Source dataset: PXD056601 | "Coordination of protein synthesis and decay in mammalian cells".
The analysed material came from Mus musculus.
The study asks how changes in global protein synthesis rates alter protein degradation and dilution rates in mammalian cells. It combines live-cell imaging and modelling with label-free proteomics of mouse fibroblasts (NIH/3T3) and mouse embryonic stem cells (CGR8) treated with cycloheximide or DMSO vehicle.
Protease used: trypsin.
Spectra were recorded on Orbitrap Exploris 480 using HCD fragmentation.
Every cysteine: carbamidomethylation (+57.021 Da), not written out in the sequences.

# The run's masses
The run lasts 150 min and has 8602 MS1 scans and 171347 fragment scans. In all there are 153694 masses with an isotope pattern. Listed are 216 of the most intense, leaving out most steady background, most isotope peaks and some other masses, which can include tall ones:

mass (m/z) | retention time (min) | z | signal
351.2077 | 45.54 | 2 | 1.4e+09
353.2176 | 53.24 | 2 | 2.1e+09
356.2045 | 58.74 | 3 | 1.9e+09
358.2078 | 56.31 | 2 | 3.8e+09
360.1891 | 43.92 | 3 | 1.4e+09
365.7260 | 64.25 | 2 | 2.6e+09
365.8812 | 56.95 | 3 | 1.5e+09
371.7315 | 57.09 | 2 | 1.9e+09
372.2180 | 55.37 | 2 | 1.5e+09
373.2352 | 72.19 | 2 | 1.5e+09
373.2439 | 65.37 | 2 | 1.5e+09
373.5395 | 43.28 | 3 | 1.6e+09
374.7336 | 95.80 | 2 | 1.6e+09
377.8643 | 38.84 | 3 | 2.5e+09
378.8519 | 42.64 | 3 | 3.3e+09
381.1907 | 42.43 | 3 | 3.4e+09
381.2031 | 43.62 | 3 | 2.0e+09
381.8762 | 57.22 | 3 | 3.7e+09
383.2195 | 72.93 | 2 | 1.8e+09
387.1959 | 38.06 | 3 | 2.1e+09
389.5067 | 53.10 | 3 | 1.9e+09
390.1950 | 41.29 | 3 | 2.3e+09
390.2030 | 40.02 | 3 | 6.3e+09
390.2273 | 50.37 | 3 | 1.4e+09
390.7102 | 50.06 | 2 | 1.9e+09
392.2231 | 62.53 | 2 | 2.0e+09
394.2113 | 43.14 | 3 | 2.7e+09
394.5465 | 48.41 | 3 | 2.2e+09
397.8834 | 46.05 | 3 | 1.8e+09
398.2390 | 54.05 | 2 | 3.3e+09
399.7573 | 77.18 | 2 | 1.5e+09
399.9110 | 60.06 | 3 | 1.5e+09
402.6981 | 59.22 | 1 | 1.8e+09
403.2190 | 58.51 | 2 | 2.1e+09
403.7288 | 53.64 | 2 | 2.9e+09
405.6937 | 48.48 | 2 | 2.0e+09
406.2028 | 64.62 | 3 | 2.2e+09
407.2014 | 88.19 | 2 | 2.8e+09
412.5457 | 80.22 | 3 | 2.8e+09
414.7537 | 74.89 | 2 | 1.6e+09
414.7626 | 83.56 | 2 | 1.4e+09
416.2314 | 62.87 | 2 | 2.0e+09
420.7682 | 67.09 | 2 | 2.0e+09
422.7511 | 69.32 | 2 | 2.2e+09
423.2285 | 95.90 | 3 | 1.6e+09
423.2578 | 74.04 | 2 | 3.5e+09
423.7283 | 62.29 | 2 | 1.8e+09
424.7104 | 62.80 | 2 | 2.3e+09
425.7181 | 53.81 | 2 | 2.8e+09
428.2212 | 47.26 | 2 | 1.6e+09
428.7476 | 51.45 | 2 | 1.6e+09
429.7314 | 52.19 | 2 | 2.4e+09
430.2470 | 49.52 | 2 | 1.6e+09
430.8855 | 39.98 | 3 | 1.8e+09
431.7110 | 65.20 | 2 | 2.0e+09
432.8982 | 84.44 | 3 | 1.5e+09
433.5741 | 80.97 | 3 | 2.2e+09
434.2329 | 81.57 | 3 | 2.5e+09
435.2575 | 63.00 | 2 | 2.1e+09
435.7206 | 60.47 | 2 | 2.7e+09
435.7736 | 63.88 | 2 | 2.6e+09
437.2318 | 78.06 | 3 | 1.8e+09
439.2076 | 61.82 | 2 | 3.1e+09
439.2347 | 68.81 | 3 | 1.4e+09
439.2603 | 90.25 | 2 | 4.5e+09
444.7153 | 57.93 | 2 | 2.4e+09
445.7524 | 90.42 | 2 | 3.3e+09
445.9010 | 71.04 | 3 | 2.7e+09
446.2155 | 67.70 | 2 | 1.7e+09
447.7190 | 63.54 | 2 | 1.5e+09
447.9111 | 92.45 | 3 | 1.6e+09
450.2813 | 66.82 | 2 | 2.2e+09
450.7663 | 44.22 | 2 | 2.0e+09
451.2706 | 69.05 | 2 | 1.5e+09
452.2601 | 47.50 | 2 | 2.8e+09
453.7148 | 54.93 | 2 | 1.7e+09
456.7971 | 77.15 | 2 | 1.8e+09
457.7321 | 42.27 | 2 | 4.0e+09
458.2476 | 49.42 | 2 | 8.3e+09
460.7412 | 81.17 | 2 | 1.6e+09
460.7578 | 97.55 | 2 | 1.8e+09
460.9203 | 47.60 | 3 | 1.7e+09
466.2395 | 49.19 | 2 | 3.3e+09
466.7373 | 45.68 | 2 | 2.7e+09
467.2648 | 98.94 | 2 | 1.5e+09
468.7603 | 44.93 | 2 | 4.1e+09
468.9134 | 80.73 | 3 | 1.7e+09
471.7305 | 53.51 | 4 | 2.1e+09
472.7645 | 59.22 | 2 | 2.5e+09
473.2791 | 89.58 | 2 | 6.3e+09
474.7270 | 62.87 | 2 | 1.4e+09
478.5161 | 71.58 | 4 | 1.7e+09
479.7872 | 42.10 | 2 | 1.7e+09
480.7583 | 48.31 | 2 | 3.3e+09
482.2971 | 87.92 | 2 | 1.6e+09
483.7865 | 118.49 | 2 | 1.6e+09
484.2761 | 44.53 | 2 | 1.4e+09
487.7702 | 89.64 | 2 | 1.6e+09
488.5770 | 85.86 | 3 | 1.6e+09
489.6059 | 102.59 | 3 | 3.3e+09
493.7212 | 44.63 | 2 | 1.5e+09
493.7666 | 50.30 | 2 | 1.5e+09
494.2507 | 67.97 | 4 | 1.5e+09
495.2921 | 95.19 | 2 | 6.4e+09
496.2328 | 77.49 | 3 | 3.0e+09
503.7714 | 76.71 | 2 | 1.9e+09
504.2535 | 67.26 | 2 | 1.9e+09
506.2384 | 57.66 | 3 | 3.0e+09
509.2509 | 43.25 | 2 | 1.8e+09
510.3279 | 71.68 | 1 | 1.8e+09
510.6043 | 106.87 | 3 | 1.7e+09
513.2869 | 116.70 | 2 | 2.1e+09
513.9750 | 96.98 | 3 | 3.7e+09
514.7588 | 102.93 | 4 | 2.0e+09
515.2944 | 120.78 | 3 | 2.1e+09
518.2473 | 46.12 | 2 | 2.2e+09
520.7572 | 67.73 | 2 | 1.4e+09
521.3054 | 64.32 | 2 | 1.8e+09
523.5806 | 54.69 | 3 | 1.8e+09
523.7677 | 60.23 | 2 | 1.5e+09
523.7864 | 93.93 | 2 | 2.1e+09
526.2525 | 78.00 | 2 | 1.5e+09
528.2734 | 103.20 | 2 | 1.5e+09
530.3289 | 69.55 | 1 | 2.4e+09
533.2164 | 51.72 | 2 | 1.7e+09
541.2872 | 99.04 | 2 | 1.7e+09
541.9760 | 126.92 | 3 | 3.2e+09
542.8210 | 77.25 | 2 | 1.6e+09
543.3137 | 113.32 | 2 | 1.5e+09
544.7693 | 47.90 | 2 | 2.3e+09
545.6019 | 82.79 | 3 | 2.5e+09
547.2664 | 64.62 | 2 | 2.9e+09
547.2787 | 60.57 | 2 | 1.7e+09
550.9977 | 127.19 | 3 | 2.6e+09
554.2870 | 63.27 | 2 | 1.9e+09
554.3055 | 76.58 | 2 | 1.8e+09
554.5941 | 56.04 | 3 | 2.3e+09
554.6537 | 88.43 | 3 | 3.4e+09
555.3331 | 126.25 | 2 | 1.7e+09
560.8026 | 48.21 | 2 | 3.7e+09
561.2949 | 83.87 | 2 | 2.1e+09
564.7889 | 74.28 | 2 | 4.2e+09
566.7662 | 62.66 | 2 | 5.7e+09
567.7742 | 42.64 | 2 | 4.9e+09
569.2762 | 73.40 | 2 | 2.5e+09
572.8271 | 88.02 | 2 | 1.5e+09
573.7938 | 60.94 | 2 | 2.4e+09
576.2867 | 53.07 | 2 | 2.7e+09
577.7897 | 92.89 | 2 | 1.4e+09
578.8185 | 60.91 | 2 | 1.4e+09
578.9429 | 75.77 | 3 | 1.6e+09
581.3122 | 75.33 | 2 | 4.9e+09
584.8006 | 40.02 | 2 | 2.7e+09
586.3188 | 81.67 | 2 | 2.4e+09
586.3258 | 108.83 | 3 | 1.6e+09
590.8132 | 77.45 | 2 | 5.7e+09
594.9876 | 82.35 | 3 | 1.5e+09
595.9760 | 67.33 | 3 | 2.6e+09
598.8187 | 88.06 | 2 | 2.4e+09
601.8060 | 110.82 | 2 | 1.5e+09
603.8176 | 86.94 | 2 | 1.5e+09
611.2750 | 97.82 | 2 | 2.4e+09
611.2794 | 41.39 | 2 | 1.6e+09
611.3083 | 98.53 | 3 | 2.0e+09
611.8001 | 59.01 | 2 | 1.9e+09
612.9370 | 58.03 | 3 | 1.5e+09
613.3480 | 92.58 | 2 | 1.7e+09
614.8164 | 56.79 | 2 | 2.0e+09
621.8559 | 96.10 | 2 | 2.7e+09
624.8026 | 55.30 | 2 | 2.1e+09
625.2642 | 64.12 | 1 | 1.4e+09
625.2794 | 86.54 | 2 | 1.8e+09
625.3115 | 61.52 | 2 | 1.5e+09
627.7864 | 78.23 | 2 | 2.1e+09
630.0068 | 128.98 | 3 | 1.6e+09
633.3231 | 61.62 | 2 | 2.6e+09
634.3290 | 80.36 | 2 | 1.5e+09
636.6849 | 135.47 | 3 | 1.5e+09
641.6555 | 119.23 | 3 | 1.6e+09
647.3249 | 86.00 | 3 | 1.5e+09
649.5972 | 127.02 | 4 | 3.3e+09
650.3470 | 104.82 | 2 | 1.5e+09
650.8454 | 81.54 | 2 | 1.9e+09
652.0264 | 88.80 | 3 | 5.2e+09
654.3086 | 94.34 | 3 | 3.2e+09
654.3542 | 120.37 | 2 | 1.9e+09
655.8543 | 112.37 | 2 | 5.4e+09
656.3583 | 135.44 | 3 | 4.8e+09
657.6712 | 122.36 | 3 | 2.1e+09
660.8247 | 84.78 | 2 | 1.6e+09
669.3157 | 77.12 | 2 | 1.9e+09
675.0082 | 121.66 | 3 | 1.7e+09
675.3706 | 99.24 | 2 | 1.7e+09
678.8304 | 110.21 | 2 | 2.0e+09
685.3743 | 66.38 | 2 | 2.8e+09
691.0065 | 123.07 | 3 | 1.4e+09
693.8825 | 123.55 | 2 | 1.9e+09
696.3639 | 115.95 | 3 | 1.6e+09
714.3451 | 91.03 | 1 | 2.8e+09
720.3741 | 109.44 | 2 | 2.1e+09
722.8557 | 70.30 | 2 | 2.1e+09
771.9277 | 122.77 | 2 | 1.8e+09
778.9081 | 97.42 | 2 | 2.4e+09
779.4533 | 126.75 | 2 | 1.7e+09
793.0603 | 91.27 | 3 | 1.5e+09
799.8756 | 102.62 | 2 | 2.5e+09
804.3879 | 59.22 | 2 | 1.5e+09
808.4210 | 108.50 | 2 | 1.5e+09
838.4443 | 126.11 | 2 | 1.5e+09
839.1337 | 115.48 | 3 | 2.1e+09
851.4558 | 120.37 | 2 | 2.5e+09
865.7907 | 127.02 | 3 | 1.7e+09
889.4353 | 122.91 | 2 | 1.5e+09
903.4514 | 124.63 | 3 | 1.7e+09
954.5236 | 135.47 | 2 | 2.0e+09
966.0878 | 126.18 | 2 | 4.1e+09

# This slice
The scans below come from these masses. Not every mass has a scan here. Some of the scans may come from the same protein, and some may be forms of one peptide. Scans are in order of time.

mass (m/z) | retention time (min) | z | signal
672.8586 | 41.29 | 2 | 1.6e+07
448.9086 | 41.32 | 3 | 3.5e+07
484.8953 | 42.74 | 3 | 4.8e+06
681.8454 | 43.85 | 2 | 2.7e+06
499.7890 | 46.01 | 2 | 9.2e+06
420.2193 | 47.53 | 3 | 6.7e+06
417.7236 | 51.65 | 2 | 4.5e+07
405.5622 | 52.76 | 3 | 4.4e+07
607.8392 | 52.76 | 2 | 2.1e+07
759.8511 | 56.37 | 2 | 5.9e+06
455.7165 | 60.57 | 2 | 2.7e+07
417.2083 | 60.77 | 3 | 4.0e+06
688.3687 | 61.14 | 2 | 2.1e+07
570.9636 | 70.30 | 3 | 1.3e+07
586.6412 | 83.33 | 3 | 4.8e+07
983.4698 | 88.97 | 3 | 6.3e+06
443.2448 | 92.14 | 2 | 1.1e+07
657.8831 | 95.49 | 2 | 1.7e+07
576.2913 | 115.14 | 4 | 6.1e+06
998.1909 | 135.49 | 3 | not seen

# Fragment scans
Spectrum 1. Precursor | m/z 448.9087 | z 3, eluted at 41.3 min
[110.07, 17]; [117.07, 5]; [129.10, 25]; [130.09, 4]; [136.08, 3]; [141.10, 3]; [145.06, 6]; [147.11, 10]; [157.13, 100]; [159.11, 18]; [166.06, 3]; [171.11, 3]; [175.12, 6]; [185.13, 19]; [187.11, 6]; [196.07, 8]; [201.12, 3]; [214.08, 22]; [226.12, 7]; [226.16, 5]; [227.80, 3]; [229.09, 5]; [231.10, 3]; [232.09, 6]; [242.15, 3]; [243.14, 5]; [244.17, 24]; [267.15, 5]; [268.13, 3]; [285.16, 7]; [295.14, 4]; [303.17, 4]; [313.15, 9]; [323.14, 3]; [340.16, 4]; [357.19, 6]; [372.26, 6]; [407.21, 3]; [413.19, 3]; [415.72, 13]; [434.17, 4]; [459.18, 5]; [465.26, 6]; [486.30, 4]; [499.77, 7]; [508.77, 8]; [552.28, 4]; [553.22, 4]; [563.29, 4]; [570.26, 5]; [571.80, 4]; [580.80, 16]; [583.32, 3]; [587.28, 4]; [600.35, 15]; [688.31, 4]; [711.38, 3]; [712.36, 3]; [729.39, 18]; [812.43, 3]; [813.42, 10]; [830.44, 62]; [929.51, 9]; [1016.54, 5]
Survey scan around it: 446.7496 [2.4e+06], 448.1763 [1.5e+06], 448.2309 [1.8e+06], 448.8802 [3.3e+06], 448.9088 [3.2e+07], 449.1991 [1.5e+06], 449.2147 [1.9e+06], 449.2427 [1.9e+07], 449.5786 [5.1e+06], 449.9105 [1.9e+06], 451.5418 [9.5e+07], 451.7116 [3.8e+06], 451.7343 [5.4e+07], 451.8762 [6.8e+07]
Peaks accounted for:
y1 147.11
y2 244.17
y3 372.26
y4 486.30
y5 600.35
y6 729.39
y7 830.44
y7++ 415.72
y8 929.51
y8++ 465.26
y9 1016.54
y9++ 508.77
y10++ 552.28
y11++ 580.80
b2 185.13
b3 242.15
y1-H2O 129.10
y1-NH3 130.09
y2-H2O 226.16
y5-NH3 583.32
y6-H2O 711.38
y6-NH3 712.36
y7-H2O 812.43
y7-NH3 813.42
y7-NH3++ 407.21
y9-H2O++ 499.77
y11-H2O++ 571.80
a2 157.13
internal GS-CO 117.07
internal GS 145.06
internal SV-CO 159.11
internal LG 171.11
internal SV 187.11
internal VT 201.12
internal GSS-H2O 214.08
internal NN 229.09
internal TE 231.10
internal GSS 232.09
internal NK 243.14
internal NNK 357.19
internal TENN 459.18
Suggested sequence: ALGSSVTENNKPK
Estimated confidence: 0.99

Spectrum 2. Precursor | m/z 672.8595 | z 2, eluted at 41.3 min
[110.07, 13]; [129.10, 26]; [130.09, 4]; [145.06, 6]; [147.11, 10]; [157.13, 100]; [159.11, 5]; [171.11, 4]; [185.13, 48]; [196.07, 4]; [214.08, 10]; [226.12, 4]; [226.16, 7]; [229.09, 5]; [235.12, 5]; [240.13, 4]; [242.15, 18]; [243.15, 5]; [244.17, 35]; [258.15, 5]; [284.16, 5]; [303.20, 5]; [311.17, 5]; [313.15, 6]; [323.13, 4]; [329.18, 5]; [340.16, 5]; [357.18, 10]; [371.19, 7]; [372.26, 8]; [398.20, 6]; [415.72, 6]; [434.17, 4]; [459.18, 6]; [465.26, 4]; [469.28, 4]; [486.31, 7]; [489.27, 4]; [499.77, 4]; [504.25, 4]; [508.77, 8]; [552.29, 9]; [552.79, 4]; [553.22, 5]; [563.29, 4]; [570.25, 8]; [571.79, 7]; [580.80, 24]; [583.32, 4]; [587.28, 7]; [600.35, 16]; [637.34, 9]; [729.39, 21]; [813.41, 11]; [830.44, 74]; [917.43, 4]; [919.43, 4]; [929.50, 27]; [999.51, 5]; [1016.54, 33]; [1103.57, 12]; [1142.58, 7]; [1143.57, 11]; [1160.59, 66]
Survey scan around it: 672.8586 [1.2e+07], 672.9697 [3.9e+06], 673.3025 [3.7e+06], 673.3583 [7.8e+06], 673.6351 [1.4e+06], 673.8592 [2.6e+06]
Same neutral mass as scan 1, at another charge and at about the same time. The peaks in common include scan 1's y7, y7++, y8, y8++, y9, y9++, y10++ and y11++.
Peaks accounted for:
y1 147.11
y2 244.17
y3 372.26
y4 486.31
y5 600.35
y6 729.39
y7 830.44
y7++ 415.72
y8 929.50
y8++ 465.26
y9 1016.54
y9++ 508.77
y10 1103.57
y10++ 552.29
y11 1160.59
y11++ 580.80
y12++ 637.34
b2 185.13
b3 242.15
b4 329.18
y1-H2O 129.10
y1-NH3 130.09
y2-H2O 226.16
y4-NH3 469.28
y5-NH3 583.32
y7-NH3 813.41
y9-NH3 999.51
y9-H2O++ 499.77
y11-H2O 1142.58
y11-NH3 1143.57
y11-H2O++ 571.79
b4-H2O 311.17
b5-H2O 398.20
a2 157.13
internal GS 145.06
internal LG 171.11
internal NN 229.09
internal LGS-H2O 240.13
internal NK 243.15
internal LGS 258.15
internal NNK 357.18
internal TENN 459.18
Suggested sequence: ALGSSVTENNKPK
Estimated confidence: 0.99

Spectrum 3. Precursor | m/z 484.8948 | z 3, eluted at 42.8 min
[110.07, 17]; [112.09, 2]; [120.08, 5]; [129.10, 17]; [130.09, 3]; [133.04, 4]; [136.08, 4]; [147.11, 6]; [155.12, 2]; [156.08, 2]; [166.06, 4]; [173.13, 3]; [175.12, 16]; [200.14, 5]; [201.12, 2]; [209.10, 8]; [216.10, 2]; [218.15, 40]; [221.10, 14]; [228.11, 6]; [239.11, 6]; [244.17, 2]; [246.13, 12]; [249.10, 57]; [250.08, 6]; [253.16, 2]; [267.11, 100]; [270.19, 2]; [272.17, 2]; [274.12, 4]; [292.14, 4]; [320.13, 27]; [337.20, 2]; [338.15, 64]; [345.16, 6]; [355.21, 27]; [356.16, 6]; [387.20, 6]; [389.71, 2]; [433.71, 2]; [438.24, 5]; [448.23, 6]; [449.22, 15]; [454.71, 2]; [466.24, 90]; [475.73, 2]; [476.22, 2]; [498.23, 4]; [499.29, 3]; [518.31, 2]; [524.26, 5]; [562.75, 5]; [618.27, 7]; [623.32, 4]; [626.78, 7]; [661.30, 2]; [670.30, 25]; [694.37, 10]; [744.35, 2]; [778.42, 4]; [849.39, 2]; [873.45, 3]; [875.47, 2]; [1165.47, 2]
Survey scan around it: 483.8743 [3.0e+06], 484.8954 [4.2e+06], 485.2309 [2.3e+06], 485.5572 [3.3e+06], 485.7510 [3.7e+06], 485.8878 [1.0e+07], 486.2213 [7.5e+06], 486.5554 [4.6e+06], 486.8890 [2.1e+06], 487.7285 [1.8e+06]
Peaks accounted for:
y1 175.12
y6++ 433.71
y7++ 498.23
y8++ 562.75
y9++ 626.78
y10++ 670.30
b2 201.12
y6-NH3 849.39
y9-NH3++ 618.27
y10-H2O++ 661.30
a2 173.13
immonium R-NH3 112.09
immonium Y 136.08
Suggested sequence: LSQEEYERQDR
Estimated confidence: 0.90
Probable second peptide in the scan: CLAVHPDR (2+, m/z 484.24): b2 274.12, b3 345.16, y3 387.20, y4 524.26, y5 623.32, y6 694.37

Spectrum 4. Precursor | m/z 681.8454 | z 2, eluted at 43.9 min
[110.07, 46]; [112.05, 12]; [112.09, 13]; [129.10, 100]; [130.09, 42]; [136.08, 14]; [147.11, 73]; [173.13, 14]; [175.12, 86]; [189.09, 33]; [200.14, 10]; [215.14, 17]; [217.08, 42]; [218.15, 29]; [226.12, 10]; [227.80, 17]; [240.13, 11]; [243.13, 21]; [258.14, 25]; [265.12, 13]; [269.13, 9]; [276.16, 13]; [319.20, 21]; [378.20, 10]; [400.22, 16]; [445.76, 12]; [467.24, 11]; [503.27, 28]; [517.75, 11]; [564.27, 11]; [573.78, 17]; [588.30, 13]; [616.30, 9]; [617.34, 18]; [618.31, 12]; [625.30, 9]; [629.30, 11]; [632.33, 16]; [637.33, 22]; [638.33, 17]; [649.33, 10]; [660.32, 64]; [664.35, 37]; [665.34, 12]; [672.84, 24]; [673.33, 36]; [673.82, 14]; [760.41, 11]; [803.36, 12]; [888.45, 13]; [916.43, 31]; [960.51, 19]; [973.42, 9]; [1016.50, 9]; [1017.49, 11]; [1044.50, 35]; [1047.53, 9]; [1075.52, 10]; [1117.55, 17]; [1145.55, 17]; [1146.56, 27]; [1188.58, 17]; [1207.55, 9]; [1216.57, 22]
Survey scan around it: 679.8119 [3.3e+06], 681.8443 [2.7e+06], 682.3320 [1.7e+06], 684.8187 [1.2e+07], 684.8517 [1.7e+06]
Peaks accounted for:
y1 147.11
y2 218.15
y3 319.20
y8++ 445.76
y9++ 503.27
y11++ 625.30
b2 243.13
b5 629.30
b7 803.36
b8 916.43
b9 1044.50
b10 1145.55
b11 1216.57
y1-H2O 129.10
y1-NH3 130.09
y2-H2O 200.14
y11-H2O++ 616.30
b10-H2O++ 564.27
a2 215.14
a9 1016.50
a10 1117.55
a11 1188.58
prec-H2O++ 672.84
prec-NH3++ 673.33
immonium R-NH3 112.09
Suggested sequence: LEDDRSSLQTAK
Estimated confidence: 0.99

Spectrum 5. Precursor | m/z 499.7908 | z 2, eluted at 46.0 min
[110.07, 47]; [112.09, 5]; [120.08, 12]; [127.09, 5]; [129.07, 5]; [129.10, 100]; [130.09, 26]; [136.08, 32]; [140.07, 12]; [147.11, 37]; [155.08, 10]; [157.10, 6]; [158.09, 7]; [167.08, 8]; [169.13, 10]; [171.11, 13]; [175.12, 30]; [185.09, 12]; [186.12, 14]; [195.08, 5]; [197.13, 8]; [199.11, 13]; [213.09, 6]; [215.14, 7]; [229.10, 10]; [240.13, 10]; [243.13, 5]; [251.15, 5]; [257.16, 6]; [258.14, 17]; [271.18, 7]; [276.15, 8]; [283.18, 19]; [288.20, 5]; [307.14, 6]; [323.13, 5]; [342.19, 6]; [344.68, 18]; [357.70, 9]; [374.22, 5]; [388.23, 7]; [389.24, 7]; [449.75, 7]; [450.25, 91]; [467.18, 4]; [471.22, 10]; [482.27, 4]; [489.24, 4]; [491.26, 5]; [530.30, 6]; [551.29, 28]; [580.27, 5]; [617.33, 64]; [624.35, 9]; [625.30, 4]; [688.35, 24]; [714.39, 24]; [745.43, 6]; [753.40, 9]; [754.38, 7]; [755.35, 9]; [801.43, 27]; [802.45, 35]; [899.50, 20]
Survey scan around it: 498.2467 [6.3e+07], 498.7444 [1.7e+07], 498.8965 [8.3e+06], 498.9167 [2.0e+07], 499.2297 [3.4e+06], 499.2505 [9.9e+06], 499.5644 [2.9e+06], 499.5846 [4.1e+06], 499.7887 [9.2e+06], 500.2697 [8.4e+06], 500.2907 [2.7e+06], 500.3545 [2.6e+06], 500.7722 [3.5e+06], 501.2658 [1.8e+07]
Peaks accounted for:
y1 147.11
y2 276.15
y3 389.24
y5 617.33
y6 745.43
y7 802.45
y8 899.50
y8++ 450.25
b2 197.13
y1-H2O 129.10
y1-NH3 130.09
y2-H2O 258.14
a2 169.13
internal PGK 283.18
internal PMI 342.19
internal PGKPMI 624.35
Suggested sequence: VPGKPMIEK
Estimated confidence: 0.99

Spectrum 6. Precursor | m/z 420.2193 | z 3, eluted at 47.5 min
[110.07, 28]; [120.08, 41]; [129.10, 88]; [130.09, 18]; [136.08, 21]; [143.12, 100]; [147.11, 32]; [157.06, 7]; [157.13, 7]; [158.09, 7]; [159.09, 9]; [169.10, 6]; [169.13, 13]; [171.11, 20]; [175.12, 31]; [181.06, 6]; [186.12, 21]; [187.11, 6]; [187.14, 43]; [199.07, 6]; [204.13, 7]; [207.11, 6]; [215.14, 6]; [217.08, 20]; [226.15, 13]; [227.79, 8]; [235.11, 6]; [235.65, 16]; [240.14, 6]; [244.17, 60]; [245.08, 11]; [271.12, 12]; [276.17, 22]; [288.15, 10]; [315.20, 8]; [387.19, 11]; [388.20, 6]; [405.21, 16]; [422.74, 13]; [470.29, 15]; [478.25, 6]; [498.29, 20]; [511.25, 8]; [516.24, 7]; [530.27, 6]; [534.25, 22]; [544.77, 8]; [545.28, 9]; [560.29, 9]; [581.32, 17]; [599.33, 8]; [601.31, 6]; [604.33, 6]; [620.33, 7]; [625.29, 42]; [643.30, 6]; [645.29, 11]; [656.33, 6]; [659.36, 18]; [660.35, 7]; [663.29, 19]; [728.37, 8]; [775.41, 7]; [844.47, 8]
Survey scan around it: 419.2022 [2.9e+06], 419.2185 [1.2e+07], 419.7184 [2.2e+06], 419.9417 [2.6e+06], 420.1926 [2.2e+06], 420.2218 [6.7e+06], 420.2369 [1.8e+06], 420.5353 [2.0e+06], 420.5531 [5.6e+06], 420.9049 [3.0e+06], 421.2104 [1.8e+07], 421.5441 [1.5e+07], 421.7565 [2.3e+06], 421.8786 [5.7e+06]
Peaks accounted for:
y1 147.11
y2 244.17
y3 315.20
y5 560.29
y6 659.36
y8 844.47
y8++ 422.74
y10++ 544.77
b2 171.11
y1-H2O 129.10
y1-NH3 130.09
y2-H2O 226.15
y9-H2O++ 478.25
a2 143.12
y10++ 13C 545.28
Suggested sequence: AVDEGKVNMAPK
Estimated confidence: 0.99

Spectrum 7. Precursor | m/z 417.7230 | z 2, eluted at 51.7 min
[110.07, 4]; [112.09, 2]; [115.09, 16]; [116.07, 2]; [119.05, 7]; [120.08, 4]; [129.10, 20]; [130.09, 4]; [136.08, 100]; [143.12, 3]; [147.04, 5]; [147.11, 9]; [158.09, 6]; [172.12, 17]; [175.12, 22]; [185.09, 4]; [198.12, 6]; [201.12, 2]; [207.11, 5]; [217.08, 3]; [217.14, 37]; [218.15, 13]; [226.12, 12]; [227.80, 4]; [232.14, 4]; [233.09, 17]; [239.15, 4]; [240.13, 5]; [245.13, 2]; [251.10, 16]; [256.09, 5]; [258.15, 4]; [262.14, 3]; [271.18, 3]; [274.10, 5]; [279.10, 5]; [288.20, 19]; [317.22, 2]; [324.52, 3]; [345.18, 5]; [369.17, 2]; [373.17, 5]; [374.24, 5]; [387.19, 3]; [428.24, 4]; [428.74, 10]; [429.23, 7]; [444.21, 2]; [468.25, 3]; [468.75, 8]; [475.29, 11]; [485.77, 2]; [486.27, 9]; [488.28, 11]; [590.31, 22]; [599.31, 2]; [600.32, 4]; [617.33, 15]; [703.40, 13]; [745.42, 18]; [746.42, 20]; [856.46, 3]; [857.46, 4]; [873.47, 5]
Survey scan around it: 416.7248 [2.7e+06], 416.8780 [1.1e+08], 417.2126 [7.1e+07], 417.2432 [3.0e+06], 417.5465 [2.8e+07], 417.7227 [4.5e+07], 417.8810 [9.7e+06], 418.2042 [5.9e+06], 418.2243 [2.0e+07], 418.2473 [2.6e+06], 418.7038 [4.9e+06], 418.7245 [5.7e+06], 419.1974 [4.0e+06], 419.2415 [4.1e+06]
Peaks accounted for:
y1 147.11
y2 218.15
y3 317.22
y4 374.24
y5 475.29
y6 590.31
y7 703.40
b2 245.13
y1-H2O 129.10
y1-NH3 130.09
y2-NH3 201.12
a2 217.14
internal DTG-H2O 256.09
internal TGV 258.15
internal DTG 274.10
Suggested sequence: MLDTGVAK
Estimated confidence: 0.99
Probable second peptide in the scan: YDPQKEAELR (3+, m/z 416.88): y1 175.12, b2 279.10, y2 288.20, y4 488.28, y5 617.33, y6 745.42, y7 873.47

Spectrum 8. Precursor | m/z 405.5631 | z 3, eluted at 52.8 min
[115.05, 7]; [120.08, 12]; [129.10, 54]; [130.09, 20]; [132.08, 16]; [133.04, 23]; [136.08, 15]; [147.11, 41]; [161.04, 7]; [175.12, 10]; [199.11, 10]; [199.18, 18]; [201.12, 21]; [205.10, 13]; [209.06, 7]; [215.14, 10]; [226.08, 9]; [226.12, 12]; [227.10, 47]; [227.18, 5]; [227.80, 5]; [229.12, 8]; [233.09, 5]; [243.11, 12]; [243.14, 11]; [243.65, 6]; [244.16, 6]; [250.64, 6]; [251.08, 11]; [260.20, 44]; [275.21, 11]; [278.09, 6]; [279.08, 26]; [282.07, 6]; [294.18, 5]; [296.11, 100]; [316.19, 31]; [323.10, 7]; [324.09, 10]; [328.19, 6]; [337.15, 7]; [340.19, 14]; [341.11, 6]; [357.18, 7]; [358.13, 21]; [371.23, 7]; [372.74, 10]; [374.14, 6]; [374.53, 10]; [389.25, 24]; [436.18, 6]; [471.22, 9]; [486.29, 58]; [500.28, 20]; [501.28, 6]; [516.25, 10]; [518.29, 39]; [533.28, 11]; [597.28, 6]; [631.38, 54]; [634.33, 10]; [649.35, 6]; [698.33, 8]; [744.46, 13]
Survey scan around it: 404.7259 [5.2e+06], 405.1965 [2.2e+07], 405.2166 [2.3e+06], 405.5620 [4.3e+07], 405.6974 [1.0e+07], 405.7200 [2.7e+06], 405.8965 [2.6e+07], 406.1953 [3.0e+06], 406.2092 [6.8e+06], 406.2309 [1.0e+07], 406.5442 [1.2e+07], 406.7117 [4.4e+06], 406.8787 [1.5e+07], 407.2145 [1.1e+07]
Peaks accounted for:
y1 147.11
y2 275.21
y3 389.25
y4 518.29
y5 631.38
y5++ 316.19
y6 744.46
y6++ 372.74
b2 243.11
b3 358.13
b4 471.22
y1-H2O 129.10
y1-NH3 130.09
y4-H2O 500.28
y4-H2O++ 250.64
b2-NH3 226.08
b3-NH3 341.11
internal QDL 357.18
Suggested sequence: NQDLILENKK
Estimated confidence: 0.99

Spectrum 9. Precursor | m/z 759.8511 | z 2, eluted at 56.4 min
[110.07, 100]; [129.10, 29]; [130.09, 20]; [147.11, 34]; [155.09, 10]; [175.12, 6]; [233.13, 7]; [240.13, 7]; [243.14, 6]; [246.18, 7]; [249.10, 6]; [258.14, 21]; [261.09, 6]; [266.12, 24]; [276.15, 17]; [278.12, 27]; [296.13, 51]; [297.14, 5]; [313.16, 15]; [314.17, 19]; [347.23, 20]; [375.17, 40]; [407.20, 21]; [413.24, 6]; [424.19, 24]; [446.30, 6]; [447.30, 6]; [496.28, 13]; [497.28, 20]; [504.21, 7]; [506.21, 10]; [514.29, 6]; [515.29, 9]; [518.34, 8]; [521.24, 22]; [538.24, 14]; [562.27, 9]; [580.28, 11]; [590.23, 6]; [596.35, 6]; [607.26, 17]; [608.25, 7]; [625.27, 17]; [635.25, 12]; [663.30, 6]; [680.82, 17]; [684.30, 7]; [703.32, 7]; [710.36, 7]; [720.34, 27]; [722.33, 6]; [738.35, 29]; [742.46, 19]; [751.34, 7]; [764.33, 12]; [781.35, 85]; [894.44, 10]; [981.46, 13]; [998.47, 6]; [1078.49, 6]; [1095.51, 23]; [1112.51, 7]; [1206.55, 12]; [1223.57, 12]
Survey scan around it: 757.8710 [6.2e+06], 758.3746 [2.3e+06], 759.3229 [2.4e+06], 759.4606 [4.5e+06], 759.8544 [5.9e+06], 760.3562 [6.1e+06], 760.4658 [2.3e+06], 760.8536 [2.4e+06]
Peaks accounted for:
y1 147.11
y2 276.15
y3 407.20
y4 521.24
y5 684.30
y6 781.35
y7 894.44
y8 981.46
y9 1095.51
y10 1223.57
y11++ 680.82
b3 296.13
b4 424.19
b5 538.24
b6 625.27
b7 738.35
b9 998.47
b10 1112.51
y1-H2O 129.10
y1-NH3 130.09
y2-H2O 258.14
y4-NH3 504.21
y6-NH3 764.33
y9-NH3 1078.49
y10-NH3 1206.55
b3-H2O 278.12
b6-H2O 607.26
b7-H2O 720.34
a7 710.36
prec-NH3++ 751.34
internal ME 261.09
internal HQ 266.12
internal PYN 375.17
internal PYNM 506.21
internal PYNME 635.25
immonium H 110.07
Suggested sequence: SAHQNSLPYNMEK
Estimated confidence: 0.99

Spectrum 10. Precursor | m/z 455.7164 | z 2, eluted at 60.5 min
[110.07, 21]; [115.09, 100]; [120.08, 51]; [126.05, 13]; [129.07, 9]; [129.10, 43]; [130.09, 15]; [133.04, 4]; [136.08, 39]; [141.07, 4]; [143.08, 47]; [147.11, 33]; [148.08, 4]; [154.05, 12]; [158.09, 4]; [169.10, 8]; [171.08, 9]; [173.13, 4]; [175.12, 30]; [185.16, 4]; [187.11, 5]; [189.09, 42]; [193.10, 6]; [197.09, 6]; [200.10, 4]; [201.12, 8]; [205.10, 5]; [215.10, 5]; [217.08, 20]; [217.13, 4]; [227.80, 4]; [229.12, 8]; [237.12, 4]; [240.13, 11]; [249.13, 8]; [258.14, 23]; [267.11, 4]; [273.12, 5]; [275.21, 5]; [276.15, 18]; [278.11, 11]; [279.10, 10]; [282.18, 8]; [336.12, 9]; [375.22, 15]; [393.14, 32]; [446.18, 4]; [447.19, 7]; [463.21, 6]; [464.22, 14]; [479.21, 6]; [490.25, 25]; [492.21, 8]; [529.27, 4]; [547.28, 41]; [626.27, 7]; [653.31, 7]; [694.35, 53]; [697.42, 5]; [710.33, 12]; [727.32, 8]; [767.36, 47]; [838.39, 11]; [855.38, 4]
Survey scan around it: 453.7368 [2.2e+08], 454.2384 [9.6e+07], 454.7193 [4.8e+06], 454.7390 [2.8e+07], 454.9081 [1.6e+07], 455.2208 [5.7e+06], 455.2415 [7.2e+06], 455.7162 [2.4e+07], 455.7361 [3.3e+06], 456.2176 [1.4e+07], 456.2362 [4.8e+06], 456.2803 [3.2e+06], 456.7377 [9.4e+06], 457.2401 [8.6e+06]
Peaks accounted for:
y1 175.12
y5 547.28
y6 694.35
b2 217.08
y1-NH3 158.09
y2-NH3 273.12
y4-NH3++ 237.12
y5-H2O 529.27
a2 189.09
internal GSL-H2O 240.13
internal GSL 258.14
immonium F 120.08
Suggested sequence: SEFGSLDR
Estimated confidence: 0.98

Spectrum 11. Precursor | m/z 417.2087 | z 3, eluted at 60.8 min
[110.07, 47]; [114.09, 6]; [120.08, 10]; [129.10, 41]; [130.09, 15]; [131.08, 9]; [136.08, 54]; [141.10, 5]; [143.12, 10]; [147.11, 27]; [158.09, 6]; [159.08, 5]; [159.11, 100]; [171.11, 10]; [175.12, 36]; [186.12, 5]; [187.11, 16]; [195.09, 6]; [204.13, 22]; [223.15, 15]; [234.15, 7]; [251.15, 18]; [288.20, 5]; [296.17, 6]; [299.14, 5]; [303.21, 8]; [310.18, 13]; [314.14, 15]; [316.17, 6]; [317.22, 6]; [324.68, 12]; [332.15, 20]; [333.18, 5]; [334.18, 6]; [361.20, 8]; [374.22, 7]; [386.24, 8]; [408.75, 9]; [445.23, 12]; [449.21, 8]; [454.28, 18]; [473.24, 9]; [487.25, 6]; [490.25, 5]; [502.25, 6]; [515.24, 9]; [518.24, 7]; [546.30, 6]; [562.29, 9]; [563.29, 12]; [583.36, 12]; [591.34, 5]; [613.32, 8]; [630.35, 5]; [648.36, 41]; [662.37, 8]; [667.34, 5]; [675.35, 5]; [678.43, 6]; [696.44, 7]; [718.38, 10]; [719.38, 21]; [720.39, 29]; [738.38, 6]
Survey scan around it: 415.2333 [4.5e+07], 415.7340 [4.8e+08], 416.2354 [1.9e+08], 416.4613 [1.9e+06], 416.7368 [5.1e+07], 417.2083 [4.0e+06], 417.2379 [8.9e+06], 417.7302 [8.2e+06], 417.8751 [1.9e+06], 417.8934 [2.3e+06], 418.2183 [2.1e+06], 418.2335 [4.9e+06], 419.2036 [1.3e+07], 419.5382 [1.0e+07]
Peaks accounted for:
y1 147.11
y2 310.18
y3 473.24
b2 186.12
b5 515.24
y1-H2O 129.10
y1-NH3 130.09
a5 487.25
immonium Y 136.08
Suggested sequence: KGDDVYVYYK
Estimated confidence: 0.90

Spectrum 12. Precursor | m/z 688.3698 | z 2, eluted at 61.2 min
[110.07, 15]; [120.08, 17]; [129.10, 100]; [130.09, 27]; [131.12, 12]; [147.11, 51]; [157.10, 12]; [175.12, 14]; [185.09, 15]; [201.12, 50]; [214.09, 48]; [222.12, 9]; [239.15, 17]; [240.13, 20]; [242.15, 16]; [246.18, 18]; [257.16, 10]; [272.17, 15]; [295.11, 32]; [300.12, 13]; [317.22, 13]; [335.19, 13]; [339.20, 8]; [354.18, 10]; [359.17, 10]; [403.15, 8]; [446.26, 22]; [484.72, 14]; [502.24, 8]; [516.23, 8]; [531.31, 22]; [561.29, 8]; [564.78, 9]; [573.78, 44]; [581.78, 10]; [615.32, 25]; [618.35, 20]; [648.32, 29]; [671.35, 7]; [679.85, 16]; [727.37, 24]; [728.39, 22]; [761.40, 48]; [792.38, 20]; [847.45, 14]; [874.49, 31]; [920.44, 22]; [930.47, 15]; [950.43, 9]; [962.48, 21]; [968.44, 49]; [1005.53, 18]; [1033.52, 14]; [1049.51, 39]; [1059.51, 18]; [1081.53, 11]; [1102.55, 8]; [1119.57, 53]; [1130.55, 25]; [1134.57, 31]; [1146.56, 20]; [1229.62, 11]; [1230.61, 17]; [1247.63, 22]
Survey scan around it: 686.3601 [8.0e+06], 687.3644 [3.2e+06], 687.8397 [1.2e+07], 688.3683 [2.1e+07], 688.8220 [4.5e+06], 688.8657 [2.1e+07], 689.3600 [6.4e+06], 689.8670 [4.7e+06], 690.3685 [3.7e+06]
Peaks accounted for:
y1 147.11
y2 246.18
y3 317.22
y4 446.26
y5 561.29
y6 648.32
y7 761.40
y8 874.49
y9 1005.53
y10 1119.57
y11 1247.63
b2 257.16
b4 502.24
b8 930.47
b9 1059.51
b10 1130.55
b11 1229.62
y1-H2O 129.10
y1-NH3 130.09
y10-NH3 1102.55
y11-NH3 1230.61
b2-H2O 239.15
b2-NH3 240.13
b3-NH3 354.18
prec-NH3++ 679.85
internal NMI 359.17
internal SDEA 403.15
Suggested sequence: KQNMILSDEAVK
Estimated confidence: 0.90

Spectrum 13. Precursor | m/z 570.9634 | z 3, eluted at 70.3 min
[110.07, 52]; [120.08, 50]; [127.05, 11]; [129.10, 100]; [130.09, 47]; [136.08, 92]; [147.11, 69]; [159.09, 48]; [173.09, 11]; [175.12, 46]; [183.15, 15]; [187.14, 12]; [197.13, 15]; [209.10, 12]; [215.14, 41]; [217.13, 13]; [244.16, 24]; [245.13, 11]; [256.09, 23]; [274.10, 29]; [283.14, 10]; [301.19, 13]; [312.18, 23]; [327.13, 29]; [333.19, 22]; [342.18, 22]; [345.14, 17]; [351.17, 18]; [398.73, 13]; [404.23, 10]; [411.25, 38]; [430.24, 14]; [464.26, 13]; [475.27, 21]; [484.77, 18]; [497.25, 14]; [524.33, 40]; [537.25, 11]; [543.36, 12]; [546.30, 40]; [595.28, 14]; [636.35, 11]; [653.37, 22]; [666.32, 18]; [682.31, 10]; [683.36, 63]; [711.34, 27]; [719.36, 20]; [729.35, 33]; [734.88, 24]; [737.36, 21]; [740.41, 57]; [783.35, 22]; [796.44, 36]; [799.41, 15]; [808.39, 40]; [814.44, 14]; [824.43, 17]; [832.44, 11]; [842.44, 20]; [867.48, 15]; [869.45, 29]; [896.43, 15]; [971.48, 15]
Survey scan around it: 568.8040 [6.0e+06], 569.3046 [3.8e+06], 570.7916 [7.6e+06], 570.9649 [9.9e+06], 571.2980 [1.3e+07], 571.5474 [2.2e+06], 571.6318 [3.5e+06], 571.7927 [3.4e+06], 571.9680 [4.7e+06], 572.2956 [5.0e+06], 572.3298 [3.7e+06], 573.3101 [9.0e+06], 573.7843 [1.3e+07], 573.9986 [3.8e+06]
Peaks accounted for:
y1 175.12
y2 312.18
y3 411.25
y4 524.33
y5 653.37
y6 740.41
y7 869.45
y12++ 734.88
b6 729.35
b7 842.44
b8 971.48
y5-NH3 636.35
b6-H2O 711.34
b7-H2O 824.43
a2 215.14
a7 814.44
immonium H 110.07
Suggested sequence: EIQRDSLESELVHR
Estimated confidence: 0.99

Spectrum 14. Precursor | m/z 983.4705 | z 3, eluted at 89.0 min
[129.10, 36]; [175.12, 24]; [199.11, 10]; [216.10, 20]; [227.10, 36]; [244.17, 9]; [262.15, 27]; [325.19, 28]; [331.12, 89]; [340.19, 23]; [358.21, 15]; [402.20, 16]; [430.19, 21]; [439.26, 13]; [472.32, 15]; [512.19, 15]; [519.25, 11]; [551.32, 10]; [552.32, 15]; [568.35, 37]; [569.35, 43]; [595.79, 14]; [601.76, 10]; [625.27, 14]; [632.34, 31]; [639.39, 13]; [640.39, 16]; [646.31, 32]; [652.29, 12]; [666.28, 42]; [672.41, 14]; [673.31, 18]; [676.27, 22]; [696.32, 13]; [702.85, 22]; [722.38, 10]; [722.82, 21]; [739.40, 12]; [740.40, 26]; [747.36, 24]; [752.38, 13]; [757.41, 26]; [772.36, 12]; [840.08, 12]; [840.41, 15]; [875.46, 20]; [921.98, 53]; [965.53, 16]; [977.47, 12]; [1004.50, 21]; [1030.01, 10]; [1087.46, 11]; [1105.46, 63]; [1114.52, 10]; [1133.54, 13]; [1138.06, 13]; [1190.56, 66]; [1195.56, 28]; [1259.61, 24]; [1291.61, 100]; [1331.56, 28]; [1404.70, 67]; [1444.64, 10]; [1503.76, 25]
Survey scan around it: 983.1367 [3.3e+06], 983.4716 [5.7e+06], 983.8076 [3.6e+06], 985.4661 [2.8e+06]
Peaks accounted for:
y1 175.12
y2 262.15
y4 519.25
y5 632.34
y6 747.36
y7 875.46
y8 1004.50
y9 1133.54
y10 1190.56
y10++ 595.79
y11 1291.61
y11++ 646.31
y12 1404.70
y12++ 702.85
y13 1503.76
y13++ 752.38
y16++ 921.98
y18++ 1030.01
y20++ 1138.06
y21++ 1195.56
y22++ 1259.61
b2 216.10
b3 331.12
b4 430.19
b6 673.31
b10 1105.46
b11++ 601.76
b12 1331.56
b12++ 666.28
b13 1444.64
b13++ 722.82
b14++ 772.36
b10-H2O 1087.46
a4 402.20
prec-NH3+++ 977.47
internal PE-CO 199.11
internal PE 227.10
internal PEL 340.19
internal PELV 439.26
Suggested sequence: TNDVKDSETDPELVITGEEKDIQESR as its M+1 isotope
Estimated confidence: 0.99

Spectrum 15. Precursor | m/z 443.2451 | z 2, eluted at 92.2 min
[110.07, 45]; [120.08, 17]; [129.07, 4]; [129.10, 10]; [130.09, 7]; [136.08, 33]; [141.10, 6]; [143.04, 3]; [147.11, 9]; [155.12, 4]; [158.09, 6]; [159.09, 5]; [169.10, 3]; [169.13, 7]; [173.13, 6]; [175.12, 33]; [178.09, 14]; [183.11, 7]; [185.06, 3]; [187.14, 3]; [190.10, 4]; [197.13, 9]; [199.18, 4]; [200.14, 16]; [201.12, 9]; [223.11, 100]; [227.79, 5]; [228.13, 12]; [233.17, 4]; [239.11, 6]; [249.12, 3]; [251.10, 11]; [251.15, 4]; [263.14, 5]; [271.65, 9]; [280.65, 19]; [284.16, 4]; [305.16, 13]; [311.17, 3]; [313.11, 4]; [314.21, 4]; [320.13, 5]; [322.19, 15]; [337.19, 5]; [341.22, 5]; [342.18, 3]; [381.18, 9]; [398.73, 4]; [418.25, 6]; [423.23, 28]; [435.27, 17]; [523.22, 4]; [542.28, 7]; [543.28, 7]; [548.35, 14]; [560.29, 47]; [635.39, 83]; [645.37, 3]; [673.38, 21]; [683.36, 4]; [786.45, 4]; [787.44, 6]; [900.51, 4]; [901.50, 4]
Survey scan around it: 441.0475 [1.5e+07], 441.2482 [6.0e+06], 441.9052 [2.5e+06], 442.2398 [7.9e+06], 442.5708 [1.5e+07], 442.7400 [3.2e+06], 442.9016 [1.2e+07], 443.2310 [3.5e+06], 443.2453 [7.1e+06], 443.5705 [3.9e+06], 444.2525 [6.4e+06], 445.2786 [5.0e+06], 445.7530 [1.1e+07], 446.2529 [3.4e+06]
Peaks accounted for:
y1 175.12
y2 322.19
y3 435.27
y4 548.35
y5 635.39
b2 251.10
y1-NH3 158.09
y2-NH3 305.16
y3-NH3 418.25
b3-H2O 320.13
a2 223.11
internal SL-CO 173.13
internal SL-H2O 183.11
internal SL 201.12
internal SLL 314.21
immonium F 120.08
immonium Y 136.08
Suggested sequence: SYSLLFR
Estimated confidence: 0.99

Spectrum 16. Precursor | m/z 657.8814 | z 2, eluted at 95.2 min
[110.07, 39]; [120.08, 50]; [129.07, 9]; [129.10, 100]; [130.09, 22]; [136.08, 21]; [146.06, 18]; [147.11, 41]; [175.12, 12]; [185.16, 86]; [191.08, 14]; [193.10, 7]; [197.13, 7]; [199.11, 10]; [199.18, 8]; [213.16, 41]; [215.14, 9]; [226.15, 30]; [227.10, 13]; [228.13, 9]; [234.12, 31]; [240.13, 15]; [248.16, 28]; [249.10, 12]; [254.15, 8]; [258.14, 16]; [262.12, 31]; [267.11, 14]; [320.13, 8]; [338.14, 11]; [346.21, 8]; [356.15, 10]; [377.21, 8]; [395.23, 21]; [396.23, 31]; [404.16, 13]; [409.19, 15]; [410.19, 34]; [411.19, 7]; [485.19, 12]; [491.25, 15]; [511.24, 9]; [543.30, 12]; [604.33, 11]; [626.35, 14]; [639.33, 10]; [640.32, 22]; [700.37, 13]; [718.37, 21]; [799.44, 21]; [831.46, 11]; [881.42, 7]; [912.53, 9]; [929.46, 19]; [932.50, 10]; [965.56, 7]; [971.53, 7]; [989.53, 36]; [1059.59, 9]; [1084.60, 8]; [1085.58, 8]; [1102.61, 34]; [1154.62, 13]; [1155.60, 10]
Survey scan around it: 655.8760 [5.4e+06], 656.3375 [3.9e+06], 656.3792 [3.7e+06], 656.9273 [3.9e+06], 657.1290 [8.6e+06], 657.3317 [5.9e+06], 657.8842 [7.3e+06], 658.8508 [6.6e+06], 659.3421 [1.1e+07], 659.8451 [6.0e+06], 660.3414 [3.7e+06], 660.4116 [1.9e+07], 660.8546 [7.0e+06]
Peaks accounted for:
y1 147.11
y4 491.25
y5 604.33
y6 718.37
y7 831.46
y8 932.50
y9 989.53
y10 1102.61
b2 213.16
y1-H2O 129.10
y1-NH3 130.09
y2-H2O 258.14
y10-H2O 1084.60
y10-NH3 1085.58
a2 185.16
Suggested sequence: VILGTLNLNTEK
Estimated confidence: 0.99

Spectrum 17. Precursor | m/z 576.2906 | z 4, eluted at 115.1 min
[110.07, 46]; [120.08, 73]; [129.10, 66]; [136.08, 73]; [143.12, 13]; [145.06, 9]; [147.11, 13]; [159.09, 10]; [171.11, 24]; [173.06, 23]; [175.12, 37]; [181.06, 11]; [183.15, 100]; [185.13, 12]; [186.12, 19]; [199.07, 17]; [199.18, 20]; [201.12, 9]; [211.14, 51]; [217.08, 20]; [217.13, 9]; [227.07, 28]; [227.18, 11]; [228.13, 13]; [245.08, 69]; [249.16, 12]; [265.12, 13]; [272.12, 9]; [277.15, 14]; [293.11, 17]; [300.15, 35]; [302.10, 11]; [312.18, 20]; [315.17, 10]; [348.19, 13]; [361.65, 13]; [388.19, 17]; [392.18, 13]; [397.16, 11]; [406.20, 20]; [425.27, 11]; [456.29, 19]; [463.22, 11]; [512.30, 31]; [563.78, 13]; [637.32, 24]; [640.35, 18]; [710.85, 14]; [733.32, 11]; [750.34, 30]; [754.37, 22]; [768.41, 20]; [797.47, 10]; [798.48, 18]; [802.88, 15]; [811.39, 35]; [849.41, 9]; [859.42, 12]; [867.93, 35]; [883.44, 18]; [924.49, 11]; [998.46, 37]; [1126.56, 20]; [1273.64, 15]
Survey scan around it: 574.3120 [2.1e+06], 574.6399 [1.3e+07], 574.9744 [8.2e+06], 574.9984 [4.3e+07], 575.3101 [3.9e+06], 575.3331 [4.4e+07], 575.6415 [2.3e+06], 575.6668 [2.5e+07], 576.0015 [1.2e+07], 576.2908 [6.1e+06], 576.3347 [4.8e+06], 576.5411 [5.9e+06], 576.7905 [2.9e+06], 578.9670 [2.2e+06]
Peaks accounted for:
y1 175.12
y2 312.18
y3 425.27
y4 512.30
y5 640.35
y6 768.41
y7 883.44
y8 998.46
y9 1126.56
y9++ 563.78
y10 1273.64
y10++ 637.32
y11++ 710.85
y12++ 754.37
y13++ 811.39
y14++ 867.93
y15++ 924.49
b2 245.08
y13-NH3++ 802.88
y14-NH3++ 859.42
b2-H2O 227.07
a2 217.08
internal LP-CO 183.15
internal II-CO 199.18
internal SL 201.12
internal LP 211.14
internal II 227.18
internal IN 228.13
internal INS 315.17
immonium H 110.07
immonium F 120.08
Suggested sequence: EDLPIINSFFKDDQQSLHR
Estimated confidence: 0.99

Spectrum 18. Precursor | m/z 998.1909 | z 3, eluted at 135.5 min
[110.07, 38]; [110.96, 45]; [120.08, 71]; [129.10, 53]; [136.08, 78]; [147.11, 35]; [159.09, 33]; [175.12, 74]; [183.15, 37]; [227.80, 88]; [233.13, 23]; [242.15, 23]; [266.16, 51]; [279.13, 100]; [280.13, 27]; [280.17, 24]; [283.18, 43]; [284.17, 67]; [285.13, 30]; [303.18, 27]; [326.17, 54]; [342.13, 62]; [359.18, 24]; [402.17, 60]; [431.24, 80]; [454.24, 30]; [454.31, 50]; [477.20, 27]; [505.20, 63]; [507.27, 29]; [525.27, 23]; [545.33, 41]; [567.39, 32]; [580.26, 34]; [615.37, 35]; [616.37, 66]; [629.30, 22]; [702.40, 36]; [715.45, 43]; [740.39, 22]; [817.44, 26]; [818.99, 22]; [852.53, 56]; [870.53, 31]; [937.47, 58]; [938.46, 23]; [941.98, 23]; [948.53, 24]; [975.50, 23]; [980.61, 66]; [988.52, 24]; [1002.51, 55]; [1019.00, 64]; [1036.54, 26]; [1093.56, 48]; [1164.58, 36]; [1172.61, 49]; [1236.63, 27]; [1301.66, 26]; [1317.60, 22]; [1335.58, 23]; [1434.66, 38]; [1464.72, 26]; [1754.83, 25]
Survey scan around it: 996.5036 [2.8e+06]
Peaks accounted for: no assignments
Suggested sequence: unassigned

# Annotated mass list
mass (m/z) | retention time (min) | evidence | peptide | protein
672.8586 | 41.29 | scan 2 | ALGSSVTENNKPK | Mia3
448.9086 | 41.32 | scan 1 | ALGSSVTENNKPK | Mia3
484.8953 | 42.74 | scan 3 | LSQEEYERQDR | Mia3
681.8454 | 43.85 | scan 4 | LEDDRSSLQTAK | Mia3
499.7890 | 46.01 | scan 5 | VPGKPMIEK | Mia3
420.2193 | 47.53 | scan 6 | AVDEGKVNMAPK | Mia3
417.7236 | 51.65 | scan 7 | MLDTGVAK | Mia3
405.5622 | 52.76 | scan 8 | NQDLILENKK | Mia3
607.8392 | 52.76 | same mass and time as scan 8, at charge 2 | NQDLILENKK | Mia3
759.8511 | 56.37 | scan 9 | SAHQNSLPYNMEK | Mia3
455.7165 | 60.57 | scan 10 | SEFGSLDR | Mia3
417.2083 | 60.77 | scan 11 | KGDDVYVYYK | Mia3
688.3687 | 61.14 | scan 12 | KQNMILSDEAVK | Mia3
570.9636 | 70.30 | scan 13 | EIQRDSLESELVHR | Mia3
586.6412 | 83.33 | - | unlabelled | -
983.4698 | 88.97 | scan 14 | TNDVKDSETDPELVITGEEKDIQESR as its M+1 isotope | Mia3
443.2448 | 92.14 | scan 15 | SYSLLFR | Suz12
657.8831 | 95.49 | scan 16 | VILGTLNLNTEK | Mia3
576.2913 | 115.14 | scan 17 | EDLPIINSFFKDDQQSLHR | Mia3
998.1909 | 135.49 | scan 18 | unlabelled | -

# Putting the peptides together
- Scans 1, 2, 3, 4, 5, 6, 7, 8, 9, 10, 11, 12, 13, 14, 16 and 17: 15 peptides of Transport and Golgi organization protein 1 homolog (Mia3, Q8BI84). These scans cover residues 68-77, 344-352, 435-460, 532-558, 742-753, 901-919, 942-954, 974-981, 1280-1291, 1327-1336, 1522-1533, 1565-1575, 1729-1736 and 1774-1785 of its 1930 residues.